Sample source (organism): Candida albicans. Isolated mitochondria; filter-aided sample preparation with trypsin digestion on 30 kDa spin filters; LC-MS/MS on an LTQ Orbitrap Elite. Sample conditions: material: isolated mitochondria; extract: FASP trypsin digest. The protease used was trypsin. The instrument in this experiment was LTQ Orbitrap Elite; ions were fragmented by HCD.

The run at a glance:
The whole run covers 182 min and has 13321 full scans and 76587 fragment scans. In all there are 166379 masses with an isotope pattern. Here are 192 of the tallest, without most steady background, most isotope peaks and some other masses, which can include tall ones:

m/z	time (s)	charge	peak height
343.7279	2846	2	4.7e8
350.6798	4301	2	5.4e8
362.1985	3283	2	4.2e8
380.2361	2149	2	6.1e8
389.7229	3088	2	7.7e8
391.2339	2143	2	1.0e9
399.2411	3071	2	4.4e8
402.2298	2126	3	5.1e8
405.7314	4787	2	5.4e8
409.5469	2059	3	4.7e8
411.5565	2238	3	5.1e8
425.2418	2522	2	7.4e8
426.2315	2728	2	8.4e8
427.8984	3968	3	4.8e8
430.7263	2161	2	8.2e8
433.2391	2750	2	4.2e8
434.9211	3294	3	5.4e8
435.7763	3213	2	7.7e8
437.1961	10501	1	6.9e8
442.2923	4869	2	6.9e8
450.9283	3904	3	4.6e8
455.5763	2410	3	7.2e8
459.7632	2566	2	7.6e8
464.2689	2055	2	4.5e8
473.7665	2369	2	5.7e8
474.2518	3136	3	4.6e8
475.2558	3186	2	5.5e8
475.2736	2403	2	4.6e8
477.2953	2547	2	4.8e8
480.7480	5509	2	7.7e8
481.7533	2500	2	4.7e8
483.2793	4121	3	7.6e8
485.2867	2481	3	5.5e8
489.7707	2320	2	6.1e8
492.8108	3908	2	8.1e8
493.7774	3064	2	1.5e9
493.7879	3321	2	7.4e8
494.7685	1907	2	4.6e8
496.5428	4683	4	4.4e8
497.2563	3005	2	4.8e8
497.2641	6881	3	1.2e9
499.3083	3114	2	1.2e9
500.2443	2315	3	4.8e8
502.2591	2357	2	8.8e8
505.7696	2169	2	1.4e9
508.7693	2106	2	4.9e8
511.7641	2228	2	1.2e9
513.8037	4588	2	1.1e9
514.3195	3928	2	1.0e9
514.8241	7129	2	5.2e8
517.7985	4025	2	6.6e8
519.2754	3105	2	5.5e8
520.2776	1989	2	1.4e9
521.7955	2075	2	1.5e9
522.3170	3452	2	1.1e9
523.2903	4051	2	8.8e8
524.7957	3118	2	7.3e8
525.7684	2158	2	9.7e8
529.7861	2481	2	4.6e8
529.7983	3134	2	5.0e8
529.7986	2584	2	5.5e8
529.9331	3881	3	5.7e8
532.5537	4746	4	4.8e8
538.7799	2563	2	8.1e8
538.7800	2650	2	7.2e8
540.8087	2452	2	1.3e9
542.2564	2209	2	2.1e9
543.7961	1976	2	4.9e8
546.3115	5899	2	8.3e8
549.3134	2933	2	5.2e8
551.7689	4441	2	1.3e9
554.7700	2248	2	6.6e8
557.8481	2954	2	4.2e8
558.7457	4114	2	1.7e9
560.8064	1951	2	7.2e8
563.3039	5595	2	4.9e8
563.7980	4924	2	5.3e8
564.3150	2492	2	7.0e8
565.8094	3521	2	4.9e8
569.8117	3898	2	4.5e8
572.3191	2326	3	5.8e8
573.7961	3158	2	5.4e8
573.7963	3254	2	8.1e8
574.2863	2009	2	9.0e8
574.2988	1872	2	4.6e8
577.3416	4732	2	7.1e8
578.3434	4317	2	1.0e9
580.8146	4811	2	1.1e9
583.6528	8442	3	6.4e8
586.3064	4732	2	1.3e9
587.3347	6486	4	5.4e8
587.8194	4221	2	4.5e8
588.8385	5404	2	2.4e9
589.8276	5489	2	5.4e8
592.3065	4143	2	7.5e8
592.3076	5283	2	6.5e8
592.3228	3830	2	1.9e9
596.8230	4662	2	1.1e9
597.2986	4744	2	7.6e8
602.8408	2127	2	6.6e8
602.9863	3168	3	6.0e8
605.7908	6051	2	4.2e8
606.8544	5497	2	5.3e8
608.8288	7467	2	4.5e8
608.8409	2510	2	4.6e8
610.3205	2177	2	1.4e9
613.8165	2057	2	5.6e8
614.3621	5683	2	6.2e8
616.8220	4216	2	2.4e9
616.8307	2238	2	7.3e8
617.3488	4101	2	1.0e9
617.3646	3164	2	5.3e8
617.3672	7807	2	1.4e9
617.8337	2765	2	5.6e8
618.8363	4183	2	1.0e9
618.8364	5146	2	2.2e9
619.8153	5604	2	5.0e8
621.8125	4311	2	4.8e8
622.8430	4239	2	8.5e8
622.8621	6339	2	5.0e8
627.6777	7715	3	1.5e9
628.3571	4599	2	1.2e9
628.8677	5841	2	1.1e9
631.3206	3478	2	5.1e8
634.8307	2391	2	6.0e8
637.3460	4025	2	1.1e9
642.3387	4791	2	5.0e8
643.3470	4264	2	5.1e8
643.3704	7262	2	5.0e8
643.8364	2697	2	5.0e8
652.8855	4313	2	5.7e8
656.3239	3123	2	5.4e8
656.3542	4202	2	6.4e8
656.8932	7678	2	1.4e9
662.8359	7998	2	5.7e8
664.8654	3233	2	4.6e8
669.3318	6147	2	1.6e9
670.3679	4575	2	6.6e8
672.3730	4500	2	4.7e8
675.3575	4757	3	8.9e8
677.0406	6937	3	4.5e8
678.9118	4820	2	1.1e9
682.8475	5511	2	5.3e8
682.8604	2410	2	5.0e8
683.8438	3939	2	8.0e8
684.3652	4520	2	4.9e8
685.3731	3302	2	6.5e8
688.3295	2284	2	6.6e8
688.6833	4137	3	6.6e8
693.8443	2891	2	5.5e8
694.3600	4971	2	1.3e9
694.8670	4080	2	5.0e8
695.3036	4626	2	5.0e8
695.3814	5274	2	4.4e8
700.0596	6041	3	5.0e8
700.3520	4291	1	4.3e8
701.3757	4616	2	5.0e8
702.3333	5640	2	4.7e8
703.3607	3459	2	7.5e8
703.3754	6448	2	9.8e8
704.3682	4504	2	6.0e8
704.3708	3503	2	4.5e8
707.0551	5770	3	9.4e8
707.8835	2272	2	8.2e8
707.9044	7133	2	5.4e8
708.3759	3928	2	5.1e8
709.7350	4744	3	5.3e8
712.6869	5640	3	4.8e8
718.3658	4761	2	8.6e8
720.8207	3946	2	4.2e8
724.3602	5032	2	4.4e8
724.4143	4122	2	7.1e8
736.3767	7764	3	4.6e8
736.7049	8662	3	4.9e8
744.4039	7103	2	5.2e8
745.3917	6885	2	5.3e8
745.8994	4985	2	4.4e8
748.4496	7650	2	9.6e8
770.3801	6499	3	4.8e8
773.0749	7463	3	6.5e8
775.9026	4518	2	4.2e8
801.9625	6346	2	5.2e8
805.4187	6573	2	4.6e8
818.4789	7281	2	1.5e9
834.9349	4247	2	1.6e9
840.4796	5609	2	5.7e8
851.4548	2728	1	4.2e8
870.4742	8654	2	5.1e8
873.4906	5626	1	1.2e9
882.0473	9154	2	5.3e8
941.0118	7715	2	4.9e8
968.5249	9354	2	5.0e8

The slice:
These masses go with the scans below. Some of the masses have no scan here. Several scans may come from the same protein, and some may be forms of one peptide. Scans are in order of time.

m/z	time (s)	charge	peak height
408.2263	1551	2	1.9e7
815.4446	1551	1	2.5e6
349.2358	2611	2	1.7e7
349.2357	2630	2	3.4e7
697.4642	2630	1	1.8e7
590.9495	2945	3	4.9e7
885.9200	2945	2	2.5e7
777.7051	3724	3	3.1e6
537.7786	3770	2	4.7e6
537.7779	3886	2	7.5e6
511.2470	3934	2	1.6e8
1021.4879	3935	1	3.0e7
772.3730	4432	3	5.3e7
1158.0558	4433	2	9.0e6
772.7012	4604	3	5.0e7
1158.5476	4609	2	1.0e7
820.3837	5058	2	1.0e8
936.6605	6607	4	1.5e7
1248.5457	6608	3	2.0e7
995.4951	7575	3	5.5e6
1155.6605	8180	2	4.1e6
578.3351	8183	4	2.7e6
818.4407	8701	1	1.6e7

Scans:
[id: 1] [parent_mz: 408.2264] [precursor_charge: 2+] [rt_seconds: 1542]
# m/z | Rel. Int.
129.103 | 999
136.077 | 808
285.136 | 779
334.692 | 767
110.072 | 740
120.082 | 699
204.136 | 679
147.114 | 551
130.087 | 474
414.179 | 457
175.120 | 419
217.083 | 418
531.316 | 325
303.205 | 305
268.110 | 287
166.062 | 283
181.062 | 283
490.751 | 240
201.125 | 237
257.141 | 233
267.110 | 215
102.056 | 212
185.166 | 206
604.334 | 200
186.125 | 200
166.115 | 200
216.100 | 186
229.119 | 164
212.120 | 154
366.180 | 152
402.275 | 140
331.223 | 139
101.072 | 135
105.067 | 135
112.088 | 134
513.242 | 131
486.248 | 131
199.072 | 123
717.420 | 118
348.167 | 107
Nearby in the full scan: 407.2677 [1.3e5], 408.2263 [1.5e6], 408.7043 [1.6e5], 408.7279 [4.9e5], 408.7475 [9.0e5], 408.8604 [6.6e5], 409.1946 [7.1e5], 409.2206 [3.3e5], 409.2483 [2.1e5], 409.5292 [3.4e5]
Call: FHEVVGK
Assignment confidence: 0.99
Competing matches: -
Fragment annotation:
y1-H2O	129.103
b2	285.136
y6++	334.692
imm(H)	110.072
imm(F)	120.082
y2	204.136
y1	147.114
y1-NH3	130.087
b3	414.179
y5	531.316
y3	303.205
EV-CO internal	201.125
a2	257.141
HE internal	267.110
imm(E)	102.056
y2-H2O	186.125
EV internal	229.119
HEV internal	366.180
y4	402.275
HEV-H2O internal	348.167

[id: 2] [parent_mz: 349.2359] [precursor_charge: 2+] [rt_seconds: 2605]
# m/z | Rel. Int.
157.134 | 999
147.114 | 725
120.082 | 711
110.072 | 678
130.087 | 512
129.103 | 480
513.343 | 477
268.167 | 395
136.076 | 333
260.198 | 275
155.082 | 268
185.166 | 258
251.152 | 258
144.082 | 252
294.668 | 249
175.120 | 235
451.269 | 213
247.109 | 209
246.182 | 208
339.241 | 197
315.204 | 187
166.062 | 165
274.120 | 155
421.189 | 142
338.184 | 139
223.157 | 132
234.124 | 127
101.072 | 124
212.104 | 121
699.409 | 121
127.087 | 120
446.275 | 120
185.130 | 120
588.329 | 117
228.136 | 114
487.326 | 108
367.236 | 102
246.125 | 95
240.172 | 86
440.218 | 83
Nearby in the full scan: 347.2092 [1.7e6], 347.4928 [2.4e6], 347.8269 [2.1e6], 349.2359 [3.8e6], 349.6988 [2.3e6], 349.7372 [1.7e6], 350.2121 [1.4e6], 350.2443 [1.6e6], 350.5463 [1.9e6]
Call: AIGPLVK
Assignment confidence: 0.85
Competing matches: -
Fragment annotation:
a2	157.134
y1	147.114
y1-NH3	130.087
y1-H2O	129.103
y5	513.343
IGP internal	268.167
y2	246.182
b2	185.130
GPLV internal	367.236

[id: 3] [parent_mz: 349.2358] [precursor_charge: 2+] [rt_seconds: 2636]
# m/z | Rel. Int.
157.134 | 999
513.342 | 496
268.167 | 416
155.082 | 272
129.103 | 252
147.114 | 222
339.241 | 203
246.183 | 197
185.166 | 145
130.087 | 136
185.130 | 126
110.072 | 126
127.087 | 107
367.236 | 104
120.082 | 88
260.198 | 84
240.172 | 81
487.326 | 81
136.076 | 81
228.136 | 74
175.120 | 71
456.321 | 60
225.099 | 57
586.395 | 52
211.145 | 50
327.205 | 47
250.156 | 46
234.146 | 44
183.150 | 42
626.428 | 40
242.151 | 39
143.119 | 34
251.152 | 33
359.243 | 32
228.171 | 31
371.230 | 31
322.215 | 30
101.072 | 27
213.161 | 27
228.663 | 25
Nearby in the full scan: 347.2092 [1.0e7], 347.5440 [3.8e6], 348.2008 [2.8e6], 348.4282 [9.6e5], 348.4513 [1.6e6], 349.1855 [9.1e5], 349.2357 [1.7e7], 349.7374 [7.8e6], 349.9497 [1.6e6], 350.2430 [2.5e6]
Same precursor as scan 2. Recurring here: that scan's b2, y1, y2 and y5.
Call: AIGPLVK
Assignment confidence: 0.95
Competing matches: -
Fragment annotation:
a2	157.134
y5	513.342
IGP internal	268.167
GP internal	155.082
y1-H2O	129.103
y1	147.114
y2	246.183
LV-CO internal	185.166
y1-NH3	130.087
b2	185.130
GP-CO internal	127.087
GPLV internal	367.236
y4	456.321
PL internal	211.145
PL-CO internal	183.150
y6	626.428
b3	242.151
y2-H2O	228.171
LV internal	213.161
y4++	228.663

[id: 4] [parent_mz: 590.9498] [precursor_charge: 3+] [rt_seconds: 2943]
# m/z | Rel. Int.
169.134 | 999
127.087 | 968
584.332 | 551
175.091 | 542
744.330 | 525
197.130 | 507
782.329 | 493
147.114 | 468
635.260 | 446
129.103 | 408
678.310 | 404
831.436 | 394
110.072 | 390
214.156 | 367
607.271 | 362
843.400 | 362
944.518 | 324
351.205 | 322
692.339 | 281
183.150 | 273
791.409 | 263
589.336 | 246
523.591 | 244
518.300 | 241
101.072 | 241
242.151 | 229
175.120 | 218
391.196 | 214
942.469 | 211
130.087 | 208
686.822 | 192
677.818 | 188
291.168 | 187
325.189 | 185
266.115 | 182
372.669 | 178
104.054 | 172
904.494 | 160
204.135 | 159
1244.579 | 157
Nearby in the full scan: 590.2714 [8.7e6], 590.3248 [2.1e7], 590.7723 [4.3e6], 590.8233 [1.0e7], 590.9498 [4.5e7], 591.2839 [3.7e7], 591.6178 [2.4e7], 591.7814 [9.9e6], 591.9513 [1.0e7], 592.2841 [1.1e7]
Call: AMPVQNGMVVHTDSER
Assignment confidence: 0.99
Competing matches: -
Fragment annotation:
a2	175.091
y6	744.330
y12-NH3++	678.310
imm(H)	110.072
y5	607.271
y7	843.400
y14+++	523.591
imm(Q)	101.072
y1	175.120
y3	391.196
y8	942.469
y12++	686.822
y12-H2O++	677.818
PVQ internal	325.189
y6++	372.669
imm(M)	104.054
y11	1244.579

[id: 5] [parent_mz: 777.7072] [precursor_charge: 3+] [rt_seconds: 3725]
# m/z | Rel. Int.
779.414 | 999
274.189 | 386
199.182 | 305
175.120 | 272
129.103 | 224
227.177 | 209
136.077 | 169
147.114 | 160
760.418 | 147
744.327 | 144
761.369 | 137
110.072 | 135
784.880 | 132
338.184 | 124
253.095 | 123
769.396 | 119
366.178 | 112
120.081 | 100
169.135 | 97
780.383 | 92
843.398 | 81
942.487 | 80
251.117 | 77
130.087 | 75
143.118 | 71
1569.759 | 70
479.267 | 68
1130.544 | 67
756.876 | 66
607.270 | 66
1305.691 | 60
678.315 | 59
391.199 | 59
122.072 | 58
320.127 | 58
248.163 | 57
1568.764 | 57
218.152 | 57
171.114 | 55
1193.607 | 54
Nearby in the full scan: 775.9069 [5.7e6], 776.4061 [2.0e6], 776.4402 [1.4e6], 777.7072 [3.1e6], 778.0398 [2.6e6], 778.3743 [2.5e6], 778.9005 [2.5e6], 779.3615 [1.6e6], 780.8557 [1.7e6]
Against scan 4, this peptide measures about 560.27 Da heavier. Recurring here: scan 4's y1, y3, y5, y6, y7 and y8.
Call: LIASC[Carbamidomethyl]AM[Oxidation]PVQNGMVVHTDSER
Assignment confidence: 0.90
Competing matches: -
Fragment annotation:
a2	199.182
y1	175.120
b2	227.177
y6	744.327
imm(H)	110.072
y14++	784.880
VHT internal	338.184
y7	843.398
y8	942.487
b15-H2O	1569.759
y10	1130.544
y5	607.270
y12-NH3++	678.315
y3	391.199
y14	1568.764

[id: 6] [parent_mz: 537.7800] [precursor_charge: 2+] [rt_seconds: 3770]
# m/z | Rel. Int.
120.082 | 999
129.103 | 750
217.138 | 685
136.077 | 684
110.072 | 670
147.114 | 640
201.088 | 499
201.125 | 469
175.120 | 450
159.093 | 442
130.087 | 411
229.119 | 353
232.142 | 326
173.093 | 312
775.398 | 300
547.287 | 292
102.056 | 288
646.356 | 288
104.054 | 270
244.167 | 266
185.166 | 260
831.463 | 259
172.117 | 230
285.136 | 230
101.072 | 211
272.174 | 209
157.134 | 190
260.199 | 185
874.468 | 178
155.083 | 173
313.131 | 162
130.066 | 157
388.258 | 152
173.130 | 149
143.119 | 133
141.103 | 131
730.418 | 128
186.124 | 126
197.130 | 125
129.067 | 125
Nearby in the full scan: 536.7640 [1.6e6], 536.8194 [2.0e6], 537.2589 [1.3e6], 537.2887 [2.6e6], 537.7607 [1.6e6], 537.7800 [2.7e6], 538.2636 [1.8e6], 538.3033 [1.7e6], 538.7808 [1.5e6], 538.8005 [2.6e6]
Call: AEVEVTVDGR
Assignment confidence: 0.99
Competing matches: -
Fragment annotation:
b2	201.088
y1	175.120
y2	232.142
a2	173.093
y7	775.398
y5	547.287
imm(E)	102.056
y6	646.356
y8	874.468

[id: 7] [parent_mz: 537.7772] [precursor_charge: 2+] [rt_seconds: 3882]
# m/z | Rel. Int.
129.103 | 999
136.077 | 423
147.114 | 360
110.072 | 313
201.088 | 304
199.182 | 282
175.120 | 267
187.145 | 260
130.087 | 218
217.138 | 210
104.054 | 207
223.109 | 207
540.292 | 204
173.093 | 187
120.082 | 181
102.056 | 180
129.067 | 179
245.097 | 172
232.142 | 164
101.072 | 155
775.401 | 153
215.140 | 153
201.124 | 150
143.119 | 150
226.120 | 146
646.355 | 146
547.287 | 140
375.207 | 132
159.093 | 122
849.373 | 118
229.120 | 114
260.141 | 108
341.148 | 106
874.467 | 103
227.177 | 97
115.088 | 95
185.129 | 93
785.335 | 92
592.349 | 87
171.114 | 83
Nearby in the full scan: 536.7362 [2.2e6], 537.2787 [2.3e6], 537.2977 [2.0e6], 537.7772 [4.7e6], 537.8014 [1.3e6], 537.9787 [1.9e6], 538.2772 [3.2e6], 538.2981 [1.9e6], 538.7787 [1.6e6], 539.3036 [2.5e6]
The same precursor as scan 6, but 2 min later. Recurring here: that scan's b2, y1, y2, y5, y6, y7 and y8.
Call: AEVEVTVDGR
Assignment confidence: 0.99
Competing matches: -
Fragment annotation:
b2	201.088
y1	175.120
a2	173.093
imm(E)	102.056
y2	232.142
y7	775.401
y6	646.355
y5	547.287
y8	874.467

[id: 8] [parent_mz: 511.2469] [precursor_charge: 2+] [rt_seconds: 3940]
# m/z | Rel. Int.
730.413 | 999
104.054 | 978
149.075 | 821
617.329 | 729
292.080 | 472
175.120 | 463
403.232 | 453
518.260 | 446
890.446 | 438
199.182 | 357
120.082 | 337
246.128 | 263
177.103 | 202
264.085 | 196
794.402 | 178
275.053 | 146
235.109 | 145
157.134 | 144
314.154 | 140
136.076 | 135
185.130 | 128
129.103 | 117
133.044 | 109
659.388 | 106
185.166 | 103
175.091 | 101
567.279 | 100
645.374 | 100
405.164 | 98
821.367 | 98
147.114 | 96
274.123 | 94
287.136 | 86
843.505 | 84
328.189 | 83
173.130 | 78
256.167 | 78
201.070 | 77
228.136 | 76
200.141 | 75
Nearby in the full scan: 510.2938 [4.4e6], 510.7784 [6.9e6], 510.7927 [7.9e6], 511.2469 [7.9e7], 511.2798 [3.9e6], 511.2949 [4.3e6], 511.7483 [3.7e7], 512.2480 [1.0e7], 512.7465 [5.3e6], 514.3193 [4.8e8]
Call: MC[Carbamidomethyl]LVDVER
Assignment confidence: 0.99
Competing matches: -
Fragment annotation:
y6	730.413
imm(M)	104.054
y5	617.329
b2	292.080
y1	175.120
y3	403.232
y4	518.260
y7	890.446
C[Carbamidomethyl]L-CO internal	246.128
a2	264.085
imm(C(cam))	133.044
b3	405.164
C[Carbamidomethyl]L internal	274.123
y2-NH3	287.136
LVD internal	328.189

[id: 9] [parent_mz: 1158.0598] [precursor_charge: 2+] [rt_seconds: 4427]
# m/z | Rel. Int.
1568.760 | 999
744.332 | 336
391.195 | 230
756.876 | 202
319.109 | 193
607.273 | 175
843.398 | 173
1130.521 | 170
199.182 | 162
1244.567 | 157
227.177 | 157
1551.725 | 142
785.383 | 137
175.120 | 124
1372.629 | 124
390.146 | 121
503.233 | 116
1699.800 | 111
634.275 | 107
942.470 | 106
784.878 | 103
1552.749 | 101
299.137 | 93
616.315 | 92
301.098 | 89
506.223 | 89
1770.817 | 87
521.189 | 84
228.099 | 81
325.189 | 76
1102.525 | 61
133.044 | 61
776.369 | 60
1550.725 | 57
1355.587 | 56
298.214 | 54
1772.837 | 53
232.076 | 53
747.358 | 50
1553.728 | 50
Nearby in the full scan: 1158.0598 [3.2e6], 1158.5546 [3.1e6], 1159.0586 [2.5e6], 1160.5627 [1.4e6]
Compared with scan 5, the neutral mass is about 15.99 Da lighter. The peaks in common include that scan's y3, y5, y6, y7, y8, y10, y14 and y14++.
Call: LIASC[Carbamidomethyl]AMPVQNGMVVHTDSER
Assignment confidence: 0.99
Competing matches: -
Fragment annotation:
y14	1568.760
y6	744.332
y3	391.195
ASC[Carbamidomethyl] internal	319.109
y5	607.273
y7	843.398
y10	1130.521
a2	199.182
y11	1244.567
b2	227.177
y14-NH3	1551.725
y14++ M+1	785.383
y1	175.120
y12	1372.629
ASC[Carbamidomethyl]A internal	390.146
y15	1699.800
y8	942.470
y14++	784.878
b6	616.315
ASC[Carbamidomethyl]-H2O internal	301.098
y4	506.223
y16	1770.817
PVQ internal	325.189
imm(C(cam))	133.044
y14-NH3++	776.369
y14-H2O	1550.725
y12-NH3	1355.587
b3	298.214
C[Carbamidomethyl]A internal	232.076
b7	747.358

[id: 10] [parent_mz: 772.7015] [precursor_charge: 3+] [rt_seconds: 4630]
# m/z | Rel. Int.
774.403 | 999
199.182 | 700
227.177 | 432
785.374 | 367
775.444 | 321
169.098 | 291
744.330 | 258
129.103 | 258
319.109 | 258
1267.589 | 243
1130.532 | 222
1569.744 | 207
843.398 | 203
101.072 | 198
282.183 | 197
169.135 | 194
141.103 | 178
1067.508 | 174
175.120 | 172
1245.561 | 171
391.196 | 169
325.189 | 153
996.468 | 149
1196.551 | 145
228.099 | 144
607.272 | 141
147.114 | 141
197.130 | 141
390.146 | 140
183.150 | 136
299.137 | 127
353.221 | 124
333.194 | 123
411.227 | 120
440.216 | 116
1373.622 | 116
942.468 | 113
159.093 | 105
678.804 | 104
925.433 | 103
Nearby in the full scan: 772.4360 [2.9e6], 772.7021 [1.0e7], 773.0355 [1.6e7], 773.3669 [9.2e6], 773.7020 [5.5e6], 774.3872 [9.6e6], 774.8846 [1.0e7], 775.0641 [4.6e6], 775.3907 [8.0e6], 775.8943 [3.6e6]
Against scan 9, the neutral mass is about 0.98 Da heavier. Shared peaks include that scan's b2, y1, y3, y5, y6, y7, y8 and y10. Moved by the same mass, divided by the ion's charge: that scan's y11 to 1245.561, y12 to 1373.622, y14 to 1569.744, y14++ to 785.374.
Call: LIASC[Carbamidomethyl]AMPVQN[Deamidated]GMVVHTDSER
Assignment confidence: 0.99
Competing matches: -
Fragment annotation:
a2	199.182
b2	227.177
y14++	785.374
y6	744.330
ASC[Carbamidomethyl] internal	319.109
y10	1130.532
y14	1569.744
y7	843.398
imm(Q)	101.072
PV-CO internal	169.135
y1	175.120
y11	1245.561
y3	391.196
PVQ internal	325.189
y5	607.272
PV internal	197.130
ASC[Carbamidomethyl]A internal	390.146
PVQN[Deamidated] internal	440.216
y12	1373.622
y8	942.468
y12-NH3++	678.804

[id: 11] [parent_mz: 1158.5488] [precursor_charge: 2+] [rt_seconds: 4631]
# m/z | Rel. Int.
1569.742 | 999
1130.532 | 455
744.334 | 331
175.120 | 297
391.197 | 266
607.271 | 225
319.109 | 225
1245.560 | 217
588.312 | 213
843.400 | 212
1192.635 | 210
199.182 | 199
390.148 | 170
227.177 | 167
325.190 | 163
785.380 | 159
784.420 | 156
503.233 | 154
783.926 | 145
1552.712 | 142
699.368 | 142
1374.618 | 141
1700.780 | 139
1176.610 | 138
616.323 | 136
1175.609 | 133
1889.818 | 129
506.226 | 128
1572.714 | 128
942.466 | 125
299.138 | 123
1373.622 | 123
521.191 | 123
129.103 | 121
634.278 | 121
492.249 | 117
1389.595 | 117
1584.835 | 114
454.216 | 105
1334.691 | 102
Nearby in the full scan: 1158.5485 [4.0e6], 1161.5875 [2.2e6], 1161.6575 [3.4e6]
Same neutral mass as scan 10, in a different charge state and at about the same time. Recurring here: that scan's y6, y7, y8, y10, y11, y12, y14 and y14++.
Call: LIASC[Carbamidomethyl]AMPVQN[Deamidated]GMVVHTDSER
Assignment confidence: 0.99
Competing matches: -
Fragment annotation:
y14	1569.742
y10	1130.532
y6	744.334
y1	175.120
y3	391.197
y5	607.271
ASC[Carbamidomethyl] internal	319.109
y11	1245.560
y7	843.400
a2	199.182
ASC[Carbamidomethyl]A internal	390.148
b2	227.177
PVQ internal	325.190
y14++	785.380
y14-NH3	1552.712
b13	1374.618
y15	1700.780
b6	616.323
y4	506.226
y8	942.466
y12	1373.622

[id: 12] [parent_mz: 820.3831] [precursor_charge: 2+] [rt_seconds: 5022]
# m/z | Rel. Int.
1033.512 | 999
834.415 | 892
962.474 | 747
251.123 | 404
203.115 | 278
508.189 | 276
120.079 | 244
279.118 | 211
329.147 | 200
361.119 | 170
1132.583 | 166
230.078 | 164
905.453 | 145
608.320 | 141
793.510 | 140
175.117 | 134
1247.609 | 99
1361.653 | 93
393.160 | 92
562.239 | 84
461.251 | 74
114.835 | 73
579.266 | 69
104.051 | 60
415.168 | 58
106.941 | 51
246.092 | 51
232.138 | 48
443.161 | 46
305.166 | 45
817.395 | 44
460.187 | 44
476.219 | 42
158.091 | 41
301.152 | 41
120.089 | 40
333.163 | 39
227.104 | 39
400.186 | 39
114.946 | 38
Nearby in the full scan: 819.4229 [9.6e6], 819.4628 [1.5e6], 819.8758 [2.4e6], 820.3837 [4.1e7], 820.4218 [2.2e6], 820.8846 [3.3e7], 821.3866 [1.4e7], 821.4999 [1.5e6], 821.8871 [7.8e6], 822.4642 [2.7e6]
Call: FMNDVAGAPEFGTAGR
Assignment confidence: 0.99
Competing matches: -
Fragment annotation:
y11	1033.512
y8	834.415
y10	962.474
a2	251.123
b4	508.189
imm(F)	120.079
b2	279.118
NDV internal	329.147
MND internal	361.119
y12	1132.583
ND internal	230.078
y9	905.453
y6	608.320
y13	1247.609
y14	1361.653
b3	393.160
y5	461.251
imm(M)	104.051
MN internal	246.092
y8-NH3	817.395
MNDV internal	460.187
y1-NH3	158.091
PE internal	227.104
NDVA internal	400.186

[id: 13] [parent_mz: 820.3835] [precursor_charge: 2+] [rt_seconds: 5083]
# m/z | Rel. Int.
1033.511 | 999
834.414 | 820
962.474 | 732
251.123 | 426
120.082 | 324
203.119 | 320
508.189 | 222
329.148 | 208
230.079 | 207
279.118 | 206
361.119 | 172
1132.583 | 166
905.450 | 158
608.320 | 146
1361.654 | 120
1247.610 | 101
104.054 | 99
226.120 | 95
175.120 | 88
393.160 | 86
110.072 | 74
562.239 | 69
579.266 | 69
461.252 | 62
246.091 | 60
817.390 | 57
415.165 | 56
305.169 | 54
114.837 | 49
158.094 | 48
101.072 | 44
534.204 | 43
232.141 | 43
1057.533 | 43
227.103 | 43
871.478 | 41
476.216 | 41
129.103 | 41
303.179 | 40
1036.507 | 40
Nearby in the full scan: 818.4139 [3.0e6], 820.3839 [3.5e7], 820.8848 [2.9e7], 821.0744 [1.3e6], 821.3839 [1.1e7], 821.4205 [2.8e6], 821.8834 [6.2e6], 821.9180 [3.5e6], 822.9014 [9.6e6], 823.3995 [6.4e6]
Same precursor as scan 12. The peaks in common include that scan's y6, y8, y9, y10, y11, y12, y13 and y14.
Call: FMNDVAGAPEFGTAGR
Assignment confidence: 0.99
Competing matches: -
Fragment annotation:
y11	1033.511
y8	834.414
y10	962.474
a2	251.123
imm(F)	120.082
b4	508.189
NDV internal	329.148
ND internal	230.079
b2	279.118
MND internal	361.119
y12	1132.583
y9	905.450
y6	608.320
y14	1361.654
y13	1247.610
imm(M)	104.054
GAP internal	226.120
y1	175.120
b3	393.160
y5	461.252
MN internal	246.091
y8-NH3	817.390
y1-NH3	158.094
y2	232.141
PE internal	227.103
y3	303.179

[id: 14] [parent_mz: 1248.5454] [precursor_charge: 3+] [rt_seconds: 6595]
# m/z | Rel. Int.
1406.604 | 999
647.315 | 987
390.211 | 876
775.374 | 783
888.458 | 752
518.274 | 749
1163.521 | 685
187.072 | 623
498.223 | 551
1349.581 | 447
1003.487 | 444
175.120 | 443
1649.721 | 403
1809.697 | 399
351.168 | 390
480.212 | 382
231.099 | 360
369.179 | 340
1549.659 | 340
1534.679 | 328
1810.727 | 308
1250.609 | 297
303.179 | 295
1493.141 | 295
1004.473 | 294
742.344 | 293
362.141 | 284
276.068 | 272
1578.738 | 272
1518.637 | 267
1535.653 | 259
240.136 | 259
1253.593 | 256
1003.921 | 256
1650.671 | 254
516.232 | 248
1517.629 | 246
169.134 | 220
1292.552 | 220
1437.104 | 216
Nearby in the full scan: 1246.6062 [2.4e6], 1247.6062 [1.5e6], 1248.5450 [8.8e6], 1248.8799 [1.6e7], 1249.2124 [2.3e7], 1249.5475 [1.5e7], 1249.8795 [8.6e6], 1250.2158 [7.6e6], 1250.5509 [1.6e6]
Call: EGVTEMLLENHPLDC[Carbamidomethyl]PVC[Carbamidomethyl]DQGGEC[Carbamidomethyl]DLQEQSQR
Assignment confidence: 0.99
Competing matches: -
Fragment annotation:
y12	1406.604
y5	647.315
y3	390.211
y6	775.374
y7	888.458
y4	518.274
y9	1163.521
b2	187.072
b5-H2O	498.223
y11	1349.581
y8	1003.487
y1	175.120
TE internal	231.099
b4-H2O	369.179
y2	303.179
b7-H2O	742.344
TEM internal	362.141
DC[Carbamidomethyl] internal	276.068
y13-NH3 M+1	1518.637
b11	1253.593
b5	516.232
y13-NH3	1517.629
y10	1292.552

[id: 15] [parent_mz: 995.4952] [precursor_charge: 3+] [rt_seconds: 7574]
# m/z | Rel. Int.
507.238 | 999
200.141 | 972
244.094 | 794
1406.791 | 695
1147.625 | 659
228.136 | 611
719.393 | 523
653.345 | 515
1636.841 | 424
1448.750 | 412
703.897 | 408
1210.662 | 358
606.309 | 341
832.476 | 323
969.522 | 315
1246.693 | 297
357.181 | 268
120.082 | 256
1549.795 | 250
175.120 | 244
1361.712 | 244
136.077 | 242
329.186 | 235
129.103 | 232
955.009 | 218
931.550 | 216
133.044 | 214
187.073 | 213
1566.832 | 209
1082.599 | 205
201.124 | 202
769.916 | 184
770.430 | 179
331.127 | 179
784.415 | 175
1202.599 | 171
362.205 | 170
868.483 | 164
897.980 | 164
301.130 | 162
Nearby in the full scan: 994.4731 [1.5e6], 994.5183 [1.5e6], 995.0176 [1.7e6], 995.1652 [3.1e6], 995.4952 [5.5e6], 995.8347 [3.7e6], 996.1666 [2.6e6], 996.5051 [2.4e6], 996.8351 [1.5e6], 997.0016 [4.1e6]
Call: NIN[Deamidated]SEM[Oxidation]SGNIIDLC[Carbamidomethyl]PVGALTSKPYAFR
Assignment confidence: 0.30
Competing matches: NINSEM[Oxidation]SGNIIDLC[Carbamidomethyl]PVGALTSKPYAFR as its M+1 isotope 0.30; NINSEM[Oxidation]SGN[Deamidated]IIDLC[Carbamidomethyl]PVGALTSKPYAFR 0.30
Fragment annotation (best match):
a2	200.141
y13	1406.791
b2	228.136
y5	653.345
y13++	703.897
y11	1210.662
y8	969.522
imm(F)	120.082
y14-NH3	1549.795
y1	175.120
imm(Y)	136.077
imm(C(cam))	133.044
y14	1566.832
y9	1082.599
y7	868.483
y16++	897.980

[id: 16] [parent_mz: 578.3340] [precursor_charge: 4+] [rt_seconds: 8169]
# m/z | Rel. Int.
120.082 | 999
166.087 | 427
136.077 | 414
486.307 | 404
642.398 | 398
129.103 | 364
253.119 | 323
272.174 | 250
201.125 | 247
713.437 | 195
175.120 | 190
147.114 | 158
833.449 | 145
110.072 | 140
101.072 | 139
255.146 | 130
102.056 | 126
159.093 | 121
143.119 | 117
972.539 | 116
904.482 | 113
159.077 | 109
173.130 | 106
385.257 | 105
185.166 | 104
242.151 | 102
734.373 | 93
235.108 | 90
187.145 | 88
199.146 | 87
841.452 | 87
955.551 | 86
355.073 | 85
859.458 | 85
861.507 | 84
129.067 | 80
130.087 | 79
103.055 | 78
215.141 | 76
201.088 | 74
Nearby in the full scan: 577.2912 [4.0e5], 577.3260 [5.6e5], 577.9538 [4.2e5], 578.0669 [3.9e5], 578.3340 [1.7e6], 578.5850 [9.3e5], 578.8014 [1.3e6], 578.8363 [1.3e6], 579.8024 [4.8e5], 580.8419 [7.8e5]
Call: KVSIEAGSSIIQAAELAGVTIPR
Assignment confidence: 0.90
Competing matches: -
Fragment annotation:
y4	486.307
y6	642.398
y2	272.174
y7	713.437
y1	175.120
imm(Q)	101.072
y2-NH3	255.146
imm(E)	102.056
b10	972.539
y3	385.257
LAG internal	242.151
b9-H2O	841.452
b9	859.458

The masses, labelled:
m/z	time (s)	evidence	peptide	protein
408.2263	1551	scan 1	FHEVVGK	CAALFM_CR10140WA
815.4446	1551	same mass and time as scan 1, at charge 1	FHEVVGK	CAALFM_CR10140WA
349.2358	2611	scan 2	AIGPLVK	CAALFM_CR10140WA
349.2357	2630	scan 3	AIGPLVK	CAALFM_CR10140WA
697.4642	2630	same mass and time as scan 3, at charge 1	AIGPLVK	CAALFM_CR10140WA
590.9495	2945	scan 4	AMPVQNGMVVHTDSER	CAALFM_CR10140WA
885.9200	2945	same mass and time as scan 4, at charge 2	AMPVQNGMVVHTDSER	CAALFM_CR10140WA
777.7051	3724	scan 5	LIASC[Carbamidomethyl]AM[Oxidation]PVQNGMVVHTDSER	CAALFM_CR10140WA
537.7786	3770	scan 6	AEVEVTVDGR	CAALFM_CR10140WA
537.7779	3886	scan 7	AEVEVTVDGR	CAALFM_CR10140WA
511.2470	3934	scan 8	MC[Carbamidomethyl]LVDVER	CAALFM_CR10140WA
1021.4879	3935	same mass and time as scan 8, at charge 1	MC[Carbamidomethyl]LVDVER	CAALFM_CR10140WA
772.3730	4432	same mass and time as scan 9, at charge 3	LIASC[Carbamidomethyl]AMPVQNGMVVHTDSER	CAALFM_CR10140WA
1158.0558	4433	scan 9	LIASC[Carbamidomethyl]AMPVQNGMVVHTDSER	CAALFM_CR10140WA
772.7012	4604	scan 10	LIASC[Carbamidomethyl]AMPVQN[Deamidated]GMVVHTDSER	CAALFM_CR10140WA
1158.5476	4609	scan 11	LIASC[Carbamidomethyl]AMPVQN[Deamidated]GMVVHTDSER	CAALFM_CR10140WA
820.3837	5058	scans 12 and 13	FMNDVAGAPEFGTAGR	CAALFM_CR10140WA
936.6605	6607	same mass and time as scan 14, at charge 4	EGVTEMLLENHPLDC[Carbamidomethyl]PVC[Carbamidomethyl]DQGGEC[Carbamidomethyl]DLQEQSQR	CAALFM_CR10140WA
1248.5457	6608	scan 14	EGVTEMLLENHPLDC[Carbamidomethyl]PVC[Carbamidomethyl]DQGGEC[Carbamidomethyl]DLQEQSQR	CAALFM_CR10140WA
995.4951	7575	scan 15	NIN[Deamidated]SEM[Oxidation]SGNIIDLC[Carbamidomethyl]PVGALTSKPYAFR (uncertain)	CAALFM_CR10140WA
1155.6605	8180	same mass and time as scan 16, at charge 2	KVSIEAGSSIIQAAELAGVTIPR	CAALFM_CR10140WA
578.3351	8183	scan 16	KVSIEAGSSIIQAAELAGVTIPR	CAALFM_CR10140WA
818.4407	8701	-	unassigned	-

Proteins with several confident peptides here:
- Scans 1, 2, 3, 4, 5, 6, 7, 8, 9, 10, 11, 12, 13, 14, 15 and 16: 10 peptides of NADH-ubiquinone oxidoreductase 78 kDa subunit, mitochondrial (CAALFM_CR10140WA, A0A1D8PU51). These scans cover residues 24-56, 71-78, 82-102, 108-139, 147-153, 160-166, 181-196 and 209-235 of its 720 residues.